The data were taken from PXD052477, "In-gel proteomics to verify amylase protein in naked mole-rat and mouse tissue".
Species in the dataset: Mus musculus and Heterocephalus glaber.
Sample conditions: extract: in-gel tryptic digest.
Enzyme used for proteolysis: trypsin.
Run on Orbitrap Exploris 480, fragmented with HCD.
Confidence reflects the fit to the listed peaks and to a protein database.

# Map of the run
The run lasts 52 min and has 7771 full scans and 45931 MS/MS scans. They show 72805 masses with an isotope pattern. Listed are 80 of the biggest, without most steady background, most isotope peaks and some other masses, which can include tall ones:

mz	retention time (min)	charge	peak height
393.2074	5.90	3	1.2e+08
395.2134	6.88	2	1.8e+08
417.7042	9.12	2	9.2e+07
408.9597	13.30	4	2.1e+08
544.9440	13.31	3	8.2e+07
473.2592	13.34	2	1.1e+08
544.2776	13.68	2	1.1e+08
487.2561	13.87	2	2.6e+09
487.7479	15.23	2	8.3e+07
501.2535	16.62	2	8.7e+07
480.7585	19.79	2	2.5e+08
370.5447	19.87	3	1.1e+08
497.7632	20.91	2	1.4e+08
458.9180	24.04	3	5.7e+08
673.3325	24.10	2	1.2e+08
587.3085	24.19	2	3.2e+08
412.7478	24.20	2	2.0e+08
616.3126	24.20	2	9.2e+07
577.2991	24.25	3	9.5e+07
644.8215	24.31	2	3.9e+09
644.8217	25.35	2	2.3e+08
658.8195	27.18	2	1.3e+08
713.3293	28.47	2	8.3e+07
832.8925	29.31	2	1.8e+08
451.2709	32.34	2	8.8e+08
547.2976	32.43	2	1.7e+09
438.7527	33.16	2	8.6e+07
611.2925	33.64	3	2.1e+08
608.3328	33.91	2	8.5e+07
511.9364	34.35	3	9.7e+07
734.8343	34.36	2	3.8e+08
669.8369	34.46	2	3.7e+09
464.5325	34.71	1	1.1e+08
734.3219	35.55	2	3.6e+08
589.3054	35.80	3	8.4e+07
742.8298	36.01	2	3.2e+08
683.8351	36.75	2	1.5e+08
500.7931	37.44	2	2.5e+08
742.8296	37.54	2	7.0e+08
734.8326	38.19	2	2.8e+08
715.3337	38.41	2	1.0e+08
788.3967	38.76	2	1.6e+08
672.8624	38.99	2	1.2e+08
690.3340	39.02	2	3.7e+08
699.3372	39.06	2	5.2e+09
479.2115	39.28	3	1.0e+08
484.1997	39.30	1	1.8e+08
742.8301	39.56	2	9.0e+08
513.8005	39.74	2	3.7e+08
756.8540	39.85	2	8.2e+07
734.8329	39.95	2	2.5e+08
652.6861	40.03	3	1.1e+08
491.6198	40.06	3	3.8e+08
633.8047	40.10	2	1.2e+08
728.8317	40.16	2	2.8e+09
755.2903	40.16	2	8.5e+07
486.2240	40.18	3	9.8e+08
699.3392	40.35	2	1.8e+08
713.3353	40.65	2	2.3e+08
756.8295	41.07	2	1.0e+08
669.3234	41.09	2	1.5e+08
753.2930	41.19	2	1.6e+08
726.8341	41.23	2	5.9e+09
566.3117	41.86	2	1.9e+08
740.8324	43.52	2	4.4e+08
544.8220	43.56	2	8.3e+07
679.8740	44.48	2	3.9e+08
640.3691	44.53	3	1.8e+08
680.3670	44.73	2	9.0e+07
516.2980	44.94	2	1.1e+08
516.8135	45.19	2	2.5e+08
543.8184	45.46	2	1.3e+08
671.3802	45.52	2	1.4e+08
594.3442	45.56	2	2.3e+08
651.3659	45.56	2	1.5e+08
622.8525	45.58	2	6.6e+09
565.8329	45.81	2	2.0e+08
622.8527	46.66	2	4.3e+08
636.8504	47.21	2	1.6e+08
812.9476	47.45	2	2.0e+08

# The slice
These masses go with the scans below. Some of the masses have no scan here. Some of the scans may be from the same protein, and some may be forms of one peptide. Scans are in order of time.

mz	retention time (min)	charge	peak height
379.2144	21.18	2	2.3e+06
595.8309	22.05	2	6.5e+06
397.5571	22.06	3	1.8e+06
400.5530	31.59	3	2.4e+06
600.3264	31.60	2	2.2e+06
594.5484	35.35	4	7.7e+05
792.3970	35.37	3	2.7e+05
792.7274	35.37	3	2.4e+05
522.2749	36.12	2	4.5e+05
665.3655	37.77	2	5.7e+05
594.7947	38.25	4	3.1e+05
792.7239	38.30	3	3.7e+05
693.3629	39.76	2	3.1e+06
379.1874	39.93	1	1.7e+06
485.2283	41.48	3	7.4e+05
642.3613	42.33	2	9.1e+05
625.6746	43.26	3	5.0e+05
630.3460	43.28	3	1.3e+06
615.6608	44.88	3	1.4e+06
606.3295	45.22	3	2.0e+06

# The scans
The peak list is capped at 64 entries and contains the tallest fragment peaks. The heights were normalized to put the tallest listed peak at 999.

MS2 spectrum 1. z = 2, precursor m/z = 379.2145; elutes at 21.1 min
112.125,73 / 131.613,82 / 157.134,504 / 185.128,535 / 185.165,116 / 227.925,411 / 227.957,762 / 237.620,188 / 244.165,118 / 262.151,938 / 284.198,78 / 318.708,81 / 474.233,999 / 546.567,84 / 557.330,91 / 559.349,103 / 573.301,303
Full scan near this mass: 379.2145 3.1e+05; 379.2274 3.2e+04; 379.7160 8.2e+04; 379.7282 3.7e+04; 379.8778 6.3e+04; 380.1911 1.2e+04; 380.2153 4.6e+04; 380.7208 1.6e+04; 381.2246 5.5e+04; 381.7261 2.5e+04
What each peak is: a2 at 157.134; b2 at 185.128; y4++ at 237.620; y2 at 262.151; b3 at 284.198; y4 at 474.233; y5 at 573.301
Possible peptides: {"ALVPDSR": "90%"}
Source protein: Myosin-binding protein C, cardiac-type (Mybpc3, A0AAX6QX15, Heterocephalus glaber)

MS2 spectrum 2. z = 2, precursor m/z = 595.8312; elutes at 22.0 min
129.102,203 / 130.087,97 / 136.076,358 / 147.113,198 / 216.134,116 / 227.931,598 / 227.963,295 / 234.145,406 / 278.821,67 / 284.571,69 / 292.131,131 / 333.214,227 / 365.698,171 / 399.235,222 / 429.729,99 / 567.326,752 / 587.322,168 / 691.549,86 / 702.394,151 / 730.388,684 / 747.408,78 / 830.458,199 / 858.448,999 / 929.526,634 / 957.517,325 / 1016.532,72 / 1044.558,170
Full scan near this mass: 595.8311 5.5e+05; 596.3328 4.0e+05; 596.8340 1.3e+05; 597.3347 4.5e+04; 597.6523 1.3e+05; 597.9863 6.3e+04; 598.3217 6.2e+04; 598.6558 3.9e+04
What each peak is: y1-H2O at 129.102; y1-NH3 at 130.087; Imm-Y at 136.076; y1 at 147.113; y2-H2O at 216.134; y2 at 234.145; YQ internal at 292.131; y3 at 333.214; b6++ at 365.698; b3 at 399.235; b7++ at 429.729; b5 at 567.326; p-NH3++ at 587.322; a6 at 702.394; b6 at 730.388; a7 at 830.458; b7 at 858.448; a8 at 929.526; b8 at 957.517; b9 at 1044.558
Possible peptides: {"RLEPAYQVSK": "99%"}
Source protein: Myosin-binding protein C, cardiac-type (Mybpc3, A0AAX6QX15, Heterocephalus glaber)

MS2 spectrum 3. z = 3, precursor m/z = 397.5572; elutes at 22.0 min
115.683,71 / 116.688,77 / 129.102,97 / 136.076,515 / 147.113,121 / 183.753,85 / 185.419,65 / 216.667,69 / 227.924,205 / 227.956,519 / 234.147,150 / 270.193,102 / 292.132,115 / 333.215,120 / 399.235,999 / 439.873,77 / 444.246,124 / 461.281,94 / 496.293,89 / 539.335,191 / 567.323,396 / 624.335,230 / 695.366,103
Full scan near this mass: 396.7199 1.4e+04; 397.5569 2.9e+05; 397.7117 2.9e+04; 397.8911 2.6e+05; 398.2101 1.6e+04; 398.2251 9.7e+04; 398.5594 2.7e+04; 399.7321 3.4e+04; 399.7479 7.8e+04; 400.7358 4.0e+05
The same neutral mass as scan 2, at another charge and at about the same time. The peaks in common include scan 2's b3, b5, y1, y2 and y3.
What each peak is: y1-H2O at 129.102; Imm-Y at 136.076; y1 at 147.113; y2 at 234.147; b2 at 270.193; YQ internal at 292.132; y3 at 333.215; b3 at 399.235; y4-NH3 at 444.246; b4 at 496.293; a5 at 539.335; b5 at 567.323; y5 at 624.335; y6 at 695.366
Possible peptides: {"RLEPAYQVSK": "99%"}
Source protein: Myosin-binding protein C, cardiac-type (Mybpc3, A0AAX6QX15, Heterocephalus glaber)

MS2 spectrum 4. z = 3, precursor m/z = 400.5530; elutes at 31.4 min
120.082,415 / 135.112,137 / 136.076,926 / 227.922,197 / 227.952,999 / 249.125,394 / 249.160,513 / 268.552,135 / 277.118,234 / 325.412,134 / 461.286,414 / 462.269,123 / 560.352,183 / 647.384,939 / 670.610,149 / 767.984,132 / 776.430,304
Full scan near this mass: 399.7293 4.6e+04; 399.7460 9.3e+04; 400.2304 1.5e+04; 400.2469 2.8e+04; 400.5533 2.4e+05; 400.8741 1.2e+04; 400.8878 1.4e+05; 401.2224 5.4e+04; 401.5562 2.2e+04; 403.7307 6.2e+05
What each peak is: Imm-F at 120.082; Imm-Y at 136.076; FE-CO internal at 249.125; a2 at 249.160; FE internal at 277.118; y4 at 461.286; y5 at 560.352; y6 at 647.384; y7 at 776.430
Possible peptides: {"YIFESVGTKR": "90%"}
Source protein: Myosin-binding protein C, cardiac-type (Mybpc3, A0AAX6QX15, Heterocephalus glaber)

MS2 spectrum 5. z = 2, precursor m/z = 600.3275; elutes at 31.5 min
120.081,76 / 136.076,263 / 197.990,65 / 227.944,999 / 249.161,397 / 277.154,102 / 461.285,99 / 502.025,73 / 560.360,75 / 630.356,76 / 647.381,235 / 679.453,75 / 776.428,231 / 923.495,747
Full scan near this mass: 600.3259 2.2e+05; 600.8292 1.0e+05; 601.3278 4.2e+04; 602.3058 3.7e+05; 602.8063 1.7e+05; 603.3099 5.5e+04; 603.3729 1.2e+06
Same neutral mass as scan 4, at another charge and at about the same time. Recurring here: that scan's y4, y5, y6 and y7.
What each peak is: Imm-F at 120.081; Imm-Y at 136.076; a2 at 249.161; b2 at 277.154; y4 at 461.285; y5 at 560.360; y6-NH3 at 630.356; y6 at 647.381; y7 at 776.428; y8 at 923.495
Possible peptides: {"YIFESVGTKR": "99%"}
Source protein: Myosin-binding protein C, cardiac-type (Mybpc3, A0AAX6QX15, Heterocephalus glaber)

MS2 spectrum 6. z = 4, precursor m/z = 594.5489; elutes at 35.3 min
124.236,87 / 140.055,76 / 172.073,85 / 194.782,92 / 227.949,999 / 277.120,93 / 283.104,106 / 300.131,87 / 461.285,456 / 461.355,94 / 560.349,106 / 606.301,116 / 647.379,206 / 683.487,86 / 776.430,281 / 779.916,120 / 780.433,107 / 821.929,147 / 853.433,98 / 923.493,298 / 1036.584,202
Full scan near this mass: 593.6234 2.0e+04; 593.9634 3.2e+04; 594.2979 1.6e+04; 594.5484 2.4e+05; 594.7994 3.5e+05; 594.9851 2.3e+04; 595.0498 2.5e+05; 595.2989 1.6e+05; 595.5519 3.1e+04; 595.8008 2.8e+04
Compared with scan 5, this peptide measures about 1175.53 Da heavier. Shared peaks include that scan's y4, y5, y6, y7 and y8.
What each peak is: b2 at 172.073; FE internal at 277.120; b3-NH3 at 283.104; b3 at 300.131; y4 at 461.285; y5 at 560.349; y6 at 647.379; y7 at 776.430; y14++ at 779.916; y15++ at 853.433; y8 at 923.493; y9 at 1036.584
Possible peptides: {"NGQEIQM[Oxidation]SGSKYIFESVGTKR": "99%"}
Source protein: Myosin-binding protein C, cardiac-type (Mybpc3, A0AAX6QX15, Heterocephalus glaber)

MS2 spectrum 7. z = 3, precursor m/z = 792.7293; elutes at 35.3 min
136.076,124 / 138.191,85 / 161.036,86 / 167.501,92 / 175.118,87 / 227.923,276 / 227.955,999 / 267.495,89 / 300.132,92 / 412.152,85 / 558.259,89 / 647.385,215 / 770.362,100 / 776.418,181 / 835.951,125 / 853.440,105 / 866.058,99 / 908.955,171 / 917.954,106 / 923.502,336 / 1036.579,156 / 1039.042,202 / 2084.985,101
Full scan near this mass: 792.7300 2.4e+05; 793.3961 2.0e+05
What each peak is: Imm-Y at 136.076; y1 at 175.118; b3 at 300.132; b4-NH3 at 412.152; y6 at 647.385; y7 at 776.418; y15++ at 853.440; y16-NH3++ at 908.955; y8 at 923.502; y9 at 1036.579
Possible peptides: {"NGQEIQM[Oxidation]SGSKYIFESVGTKR as its M+1 isotope": "90%"}
Source protein: Myosin-binding protein C, cardiac-type (Mybpc3, A0AAX6QX15, Heterocephalus glaber)

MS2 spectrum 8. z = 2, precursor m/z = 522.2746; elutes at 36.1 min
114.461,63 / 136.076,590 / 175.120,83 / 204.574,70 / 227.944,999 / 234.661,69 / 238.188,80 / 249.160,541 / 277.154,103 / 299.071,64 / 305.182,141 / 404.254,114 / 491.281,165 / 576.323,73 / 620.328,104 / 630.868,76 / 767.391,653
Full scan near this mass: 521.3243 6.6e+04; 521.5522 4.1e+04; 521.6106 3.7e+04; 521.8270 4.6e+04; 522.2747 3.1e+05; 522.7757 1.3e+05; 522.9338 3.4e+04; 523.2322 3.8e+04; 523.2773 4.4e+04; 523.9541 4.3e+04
Relative to scan 4, this peptide measures about 156.10 Da lighter. Shifted by that mass: scan 4's y4 to 305.182 (y3 here), y5 to 404.254 (y4 here), y6 to 491.281 (y5 here), y7 to 620.328 (y6 here).
What each peak is: Imm-Y at 136.076; a2 at 249.160; b2 at 277.154; y3 at 305.182; y4 at 404.254; y5 at 491.281; y6 at 620.328; y7 at 767.391
Possible peptides: {"YIFESVGTK": "95%"}
Source protein: Myosin-binding protein C, cardiac-type (Mybpc3, A0AAX6QX15, Heterocephalus glaber)

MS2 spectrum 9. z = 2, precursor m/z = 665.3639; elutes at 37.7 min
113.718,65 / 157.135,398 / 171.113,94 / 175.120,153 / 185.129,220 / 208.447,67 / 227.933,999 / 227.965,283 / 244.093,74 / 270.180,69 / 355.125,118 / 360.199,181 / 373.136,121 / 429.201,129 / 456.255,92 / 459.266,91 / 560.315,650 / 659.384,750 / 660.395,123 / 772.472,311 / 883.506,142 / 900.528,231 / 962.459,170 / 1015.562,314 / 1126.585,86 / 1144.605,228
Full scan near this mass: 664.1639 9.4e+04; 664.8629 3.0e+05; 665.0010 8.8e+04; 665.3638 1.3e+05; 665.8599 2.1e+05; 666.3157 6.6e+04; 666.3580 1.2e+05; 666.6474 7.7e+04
What each peak is: a2 at 157.135; y1 at 175.120; b2 at 185.129; DQ internal at 244.093; EDQ-H2O internal at 355.125; y3 at 360.199; EDQ internal at 373.136; b4 at 429.201; y4 at 459.266; y5 at 560.315; y6 at 659.384; y7 at 772.472; y8-NH3 at 883.506; y8 at 900.528; y9 at 1015.562; y10-H2O at 1126.585; y10 at 1144.605
Possible peptides: {"ALEDQLVTVGQR as its M+1 isotope": "99%"}
Source protein: Myosin-binding protein C, cardiac-type (Mybpc3, A0AAX6QX15, Heterocephalus glaber)

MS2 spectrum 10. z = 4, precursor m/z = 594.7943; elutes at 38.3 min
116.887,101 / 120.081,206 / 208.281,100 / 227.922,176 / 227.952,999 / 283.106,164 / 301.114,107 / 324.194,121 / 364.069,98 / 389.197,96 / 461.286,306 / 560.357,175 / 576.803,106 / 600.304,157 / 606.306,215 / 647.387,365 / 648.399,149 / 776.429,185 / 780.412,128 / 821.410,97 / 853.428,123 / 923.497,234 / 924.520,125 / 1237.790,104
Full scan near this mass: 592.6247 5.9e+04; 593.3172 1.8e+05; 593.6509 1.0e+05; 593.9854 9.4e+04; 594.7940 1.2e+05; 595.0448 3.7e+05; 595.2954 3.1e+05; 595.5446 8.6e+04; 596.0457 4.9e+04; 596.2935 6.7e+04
Relative to scan 6, this peptide measures about 0.98 Da heavier. The peaks in common include scan 6's y4, y5, y6, y7, y8 and y15++. Moved by the same mass: that scan's b3 to 301.114.
What each peak is: Imm-F at 120.081; b3-H2O at 283.106; b3 at 301.114; y6++ at 324.194; y4 at 461.286; y5 at 560.357; y6 at 647.387; y7 at 776.429; y15++ at 853.428; y8 at 923.497
Possible peptides: {"N[Deamidated]GQEIQM[Oxidation]SGSKYIFESVGTKR": "85%", "none of these": "15%"}
Source protein: Myosin-binding protein C, cardiac-type (Mybpc3, A0AAX6QX15, Heterocephalus glaber)

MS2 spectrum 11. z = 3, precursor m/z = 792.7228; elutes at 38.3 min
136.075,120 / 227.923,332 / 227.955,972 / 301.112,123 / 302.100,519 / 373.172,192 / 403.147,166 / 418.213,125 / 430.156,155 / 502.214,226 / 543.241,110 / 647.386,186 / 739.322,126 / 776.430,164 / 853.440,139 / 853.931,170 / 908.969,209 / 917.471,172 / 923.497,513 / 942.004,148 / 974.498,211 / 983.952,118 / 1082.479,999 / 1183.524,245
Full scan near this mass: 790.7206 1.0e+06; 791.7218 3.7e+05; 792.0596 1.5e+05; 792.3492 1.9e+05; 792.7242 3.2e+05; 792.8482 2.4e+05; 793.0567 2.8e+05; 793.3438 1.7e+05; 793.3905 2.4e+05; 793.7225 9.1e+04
The same neutral mass as scan 10, in a different charge state and at about the same time. The peaks in common include that scan's b3, y6, y7, y8 and y15++.
What each peak is: Imm-Y at 136.075; b3 at 301.112; ESVG internal at 373.172; b4 at 430.156; b5 at 543.241; y6 at 647.386; y7 at 776.430; y15++ at 853.440; y16++ at 917.471; y8 at 923.497
Possible peptides: {"N[Deamidated]GQEIQM[Oxidation]SGSKYIFESVGTKR": "80%", "NGQ[Deamidated]EIQM[Oxidation]SGSKYIFESVGTKR": "5%"}
Source protein: Myosin-binding protein C, cardiac-type (Mybpc3, A0AAX6QX15, Heterocephalus glaber)

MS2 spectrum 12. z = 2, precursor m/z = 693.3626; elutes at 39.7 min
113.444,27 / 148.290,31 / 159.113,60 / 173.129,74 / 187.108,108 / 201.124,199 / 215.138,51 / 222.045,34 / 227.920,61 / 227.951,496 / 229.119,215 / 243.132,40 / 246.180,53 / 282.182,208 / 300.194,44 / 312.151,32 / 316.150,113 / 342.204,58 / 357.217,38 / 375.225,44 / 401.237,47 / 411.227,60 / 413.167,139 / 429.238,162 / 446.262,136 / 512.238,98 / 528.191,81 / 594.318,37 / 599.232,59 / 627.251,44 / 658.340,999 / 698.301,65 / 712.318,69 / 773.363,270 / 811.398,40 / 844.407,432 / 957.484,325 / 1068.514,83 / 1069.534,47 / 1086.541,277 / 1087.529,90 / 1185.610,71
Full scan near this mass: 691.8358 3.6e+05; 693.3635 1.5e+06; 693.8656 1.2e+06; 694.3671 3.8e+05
What each peak is: SV-CO internal at 159.113; a2 at 173.129; SV internal at 187.108; b2 at 201.124; EL-CO internal at 215.138; VE internal at 229.119; EL internal at 243.132; y2 at 246.180; b3-H2O at 282.182; b3 at 300.194; SVE internal at 316.150; VEL internal at 342.204; y3-H2O at 357.217; y3 at 375.225; b4-H2O at 411.227; PDAE internal at 413.167; b4 at 429.238; y4 at 446.262; PDAEV internal at 512.238; y6 at 658.340; y7 at 773.363; y8 at 844.407; y9 at 957.484; y10-H2O at 1068.514; y10 at 1086.541; y11 at 1185.610
Possible peptides: {"LSVELADPDAEVK": "99%"}
Source protein: Myosin-binding protein C, cardiac-type (Mybpc3, A0AAX6QX15, Heterocephalus glaber)

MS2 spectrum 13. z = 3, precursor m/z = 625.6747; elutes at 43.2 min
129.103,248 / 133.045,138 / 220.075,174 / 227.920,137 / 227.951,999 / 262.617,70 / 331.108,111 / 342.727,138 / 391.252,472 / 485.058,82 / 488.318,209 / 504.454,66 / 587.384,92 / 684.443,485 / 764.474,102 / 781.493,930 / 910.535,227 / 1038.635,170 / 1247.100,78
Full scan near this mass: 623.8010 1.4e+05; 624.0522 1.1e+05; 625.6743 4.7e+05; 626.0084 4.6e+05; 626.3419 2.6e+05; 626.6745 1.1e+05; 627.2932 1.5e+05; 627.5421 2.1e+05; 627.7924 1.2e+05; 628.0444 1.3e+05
What each peak is: a1 at 133.045; a2 at 220.075; b3-H2O at 331.108; y6++ at 342.727; y7++ at 391.252; y4 at 488.318; y5 at 587.384; y6 at 684.443; y7-NH3 at 764.474; y7 at 781.493; y8 at 910.535; y9 at 1038.635
Possible peptides: {"C[Carbamidomethyl]STELFVKEPPVLVTR": "90%"}
Source protein: Myosin-binding protein C, cardiac-type (Mybpc3, A0AAX6QX15, Heterocephalus glaber)

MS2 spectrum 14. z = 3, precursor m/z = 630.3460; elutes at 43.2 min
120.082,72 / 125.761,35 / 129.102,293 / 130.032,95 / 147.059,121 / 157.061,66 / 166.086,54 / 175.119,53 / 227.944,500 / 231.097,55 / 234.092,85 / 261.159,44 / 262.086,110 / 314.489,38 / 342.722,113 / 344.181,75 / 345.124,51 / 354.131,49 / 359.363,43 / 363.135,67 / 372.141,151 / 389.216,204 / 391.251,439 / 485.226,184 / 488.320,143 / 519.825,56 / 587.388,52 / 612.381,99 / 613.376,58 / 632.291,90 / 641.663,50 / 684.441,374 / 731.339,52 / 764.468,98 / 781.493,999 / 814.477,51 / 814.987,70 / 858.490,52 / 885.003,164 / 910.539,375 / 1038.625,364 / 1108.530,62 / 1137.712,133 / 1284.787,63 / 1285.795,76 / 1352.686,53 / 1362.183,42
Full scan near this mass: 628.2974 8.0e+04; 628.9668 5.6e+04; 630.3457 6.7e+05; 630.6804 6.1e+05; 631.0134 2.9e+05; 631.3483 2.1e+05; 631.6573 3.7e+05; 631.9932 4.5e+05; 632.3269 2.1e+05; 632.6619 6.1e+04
Relative to scan 13, this peptide measures about 14.01 Da heavier. Recurring here: that scan's y4, y5, y6, y6++, y7, y7++, y8 and y9.
What each peak is: Imm-F at 120.082; a1 at 147.059; y1 at 175.119; TE internal at 231.097; a2 at 234.092; LF internal at 261.159; b2 at 262.086; y6++ at 342.722; TEL internal at 344.181; b3-H2O at 345.124; b3 at 363.135; y7++ at 391.251; y4 at 488.320; y9++ at 519.825; y5 at 587.388; y6 at 684.441; y7-NH3 at 764.468; y7 at 781.493; y14++ at 814.477; y8 at 910.539; y9 at 1038.625; b9 at 1108.530; y10 at 1137.712; y11 at 1284.787; y11 isotope at 1285.795
Possible peptides: {"C[Propionamide]STELFVKEPPVLVTR": "75%", "none of these": "25%"}
Source protein: Myosin-binding protein C, cardiac-type (Mybpc3, A0AAX6QX15, Heterocephalus glaber), if the peptide is right

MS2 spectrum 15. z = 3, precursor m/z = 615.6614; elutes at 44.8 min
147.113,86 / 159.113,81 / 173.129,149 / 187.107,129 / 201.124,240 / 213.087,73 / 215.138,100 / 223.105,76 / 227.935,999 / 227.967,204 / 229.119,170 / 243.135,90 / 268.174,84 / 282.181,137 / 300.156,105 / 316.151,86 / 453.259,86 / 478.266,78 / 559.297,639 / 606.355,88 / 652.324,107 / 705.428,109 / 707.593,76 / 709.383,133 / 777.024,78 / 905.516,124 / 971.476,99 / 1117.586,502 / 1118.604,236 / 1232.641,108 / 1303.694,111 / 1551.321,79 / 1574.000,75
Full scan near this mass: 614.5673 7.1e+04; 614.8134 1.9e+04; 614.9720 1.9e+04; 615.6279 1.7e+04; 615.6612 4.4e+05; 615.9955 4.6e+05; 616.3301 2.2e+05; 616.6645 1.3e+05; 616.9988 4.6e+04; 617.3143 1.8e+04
Against scan 12, this peptide measures about 459.25 Da heavier. Recurring here: that scan's b2. Shifted by that mass: scan 12's y2 to 705.428 (y5 here), y4 to 905.516 (y7 here), y6 to 1117.586 (y9 here).
What each peak is: y1 at 147.113; SV-CO internal at 159.113; a2 at 173.129; SV internal at 187.107; b2 at 201.124; DP internal at 213.087; EL-CO internal at 215.138; VE internal at 229.119; EL internal at 243.135; b3-H2O at 282.181; LAD internal at 300.156; SVE internal at 316.151; y7++ at 453.259; y3 at 478.266; y9++ at 559.297; y4 at 606.355; y11++ at 652.324; y5 at 705.428; y7 at 905.516; y9 at 1117.586
Possible peptides: {"LSVELADPDAEVKW[Dioxidation]LK": "90%"}
Source protein: Myosin-binding protein C, cardiac-type (Mybpc3, A0AAX6QX15, Heterocephalus glaber)

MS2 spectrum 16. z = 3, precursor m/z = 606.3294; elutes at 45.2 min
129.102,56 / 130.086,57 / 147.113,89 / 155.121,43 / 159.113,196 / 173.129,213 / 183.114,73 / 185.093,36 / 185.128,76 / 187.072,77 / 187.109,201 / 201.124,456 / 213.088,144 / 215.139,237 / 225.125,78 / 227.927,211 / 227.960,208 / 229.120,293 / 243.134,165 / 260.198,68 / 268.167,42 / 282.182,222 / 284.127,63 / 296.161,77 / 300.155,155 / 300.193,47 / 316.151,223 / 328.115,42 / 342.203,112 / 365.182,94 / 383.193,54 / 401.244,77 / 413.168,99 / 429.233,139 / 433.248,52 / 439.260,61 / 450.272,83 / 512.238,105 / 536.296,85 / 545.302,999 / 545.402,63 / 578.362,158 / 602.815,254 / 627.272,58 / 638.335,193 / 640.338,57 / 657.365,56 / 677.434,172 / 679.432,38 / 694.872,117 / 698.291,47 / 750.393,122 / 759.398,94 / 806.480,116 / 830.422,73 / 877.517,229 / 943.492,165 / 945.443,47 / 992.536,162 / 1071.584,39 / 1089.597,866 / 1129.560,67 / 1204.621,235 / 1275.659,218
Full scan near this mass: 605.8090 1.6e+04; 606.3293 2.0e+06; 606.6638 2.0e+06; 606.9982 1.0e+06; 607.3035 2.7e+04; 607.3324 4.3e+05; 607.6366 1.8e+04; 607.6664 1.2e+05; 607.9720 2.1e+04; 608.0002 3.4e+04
Compared with scan 15, this peptide measures about 28.00 Da lighter. Shared peaks include scan 15's b2 and y1. Shifted by that mass, divided by the ion's charge: that scan's y3 to 450.272, y4 to 578.362, y5 to 677.434, y7 to 877.517, y7++ to 439.260.
What each peak is: y1-H2O at 129.102; y1-NH3 at 130.086; y1 at 147.113; SV-CO internal at 159.113; a2 at 173.129; b2-H2O at 183.114; DP-CO internal at 185.093; LA internal at 185.128; AD internal at 187.072; SV internal at 187.109; b2 at 201.124; DP internal at 213.088; EL-CO internal at 215.139; EL-H2O internal at 225.125; VE internal at 229.120; EL internal at 243.134; y2 at 260.198; b3-H2O at 282.182; ADP internal at 284.127; LAD internal at 300.155; b3 at 300.193; SVE internal at 316.151; DPD internal at 328.115; VEL internal at 342.203; PDAE internal at 413.168; b4 at 429.233; y3-NH3 at 433.248; y7++ at 439.260; y3 at 450.272; PDAEV internal at 512.238; y9-H2O++ at 536.296; y9++ at 545.302; y4 at 578.362; y10++ at 602.815; y11++ at 638.335; y5 at 677.434; y12++ at 694.872; y13-H2O++ at 750.393; y13++ at 759.398; y6 at 806.480; y7 at 877.517; y8 at 992.536; y9-H2O at 1071.584; y9 at 1089.597; y10 at 1204.621; y11 at 1275.659
Possible peptides: {"LSVELADPDAEVKW[Trp->Kynurenin]LK": "90%"}
Source protein: Myosin-binding protein C, cardiac-type (Mybpc3, A0AAX6QX15, Heterocephalus glaber)

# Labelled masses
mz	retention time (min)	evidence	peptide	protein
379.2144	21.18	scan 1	ALVPDSR	Mybpc3
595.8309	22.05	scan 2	RLEPAYQVSK	Mybpc3
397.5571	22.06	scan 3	RLEPAYQVSK	Mybpc3
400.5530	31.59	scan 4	YIFESVGTKR	Mybpc3
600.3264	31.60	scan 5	YIFESVGTKR	Mybpc3
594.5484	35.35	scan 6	NGQEIQM[Oxidation]SGSKYIFESVGTKR	Mybpc3
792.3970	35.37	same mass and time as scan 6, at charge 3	NGQEIQM[Oxidation]SGSKYIFESVGTKR	Mybpc3
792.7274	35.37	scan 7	NGQEIQM[Oxidation]SGSKYIFESVGTKR as its M+1 isotope	Mybpc3
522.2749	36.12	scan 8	YIFESVGTK	Mybpc3
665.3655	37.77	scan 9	ALEDQLVTVGQR as its M+1 isotope	Mybpc3
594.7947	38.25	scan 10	N[Deamidated]GQEIQM[Oxidation]SGSKYIFESVGTKR	Mybpc3
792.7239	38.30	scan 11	N[Deamidated]GQEIQM[Oxidation]SGSKYIFESVGTKR (site uncertain)	Mybpc3
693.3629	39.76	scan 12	LSVELADPDAEVK	Mybpc3
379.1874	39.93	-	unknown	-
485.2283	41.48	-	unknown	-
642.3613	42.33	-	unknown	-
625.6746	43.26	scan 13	C[Carbamidomethyl]STELFVKEPPVLVTR	Mybpc3
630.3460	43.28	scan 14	C[Propionamide]STELFVKEPPVLVTR (uncertain)	Mybpc3, if the peptide is right
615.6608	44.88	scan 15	LSVELADPDAEVKW[Dioxidation]LK	Mybpc3
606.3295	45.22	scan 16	LSVELADPDAEVKW[Trp->Kynurenin]LK	Mybpc3

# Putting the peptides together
- Scans 1, 2, 3, 4, 5, 6, 7, 8, 9, 10, 11, 12, 13, 15 and 16: 9 peptides of Myosin-binding protein C, cardiac-type (Mybpc3, A0AAX6QX15, Heterocephalus glaber). These scans cover residues 367-376, 382-418, 442-469 and 582-588 of its 1275 residues. Scan 14 may belong here too.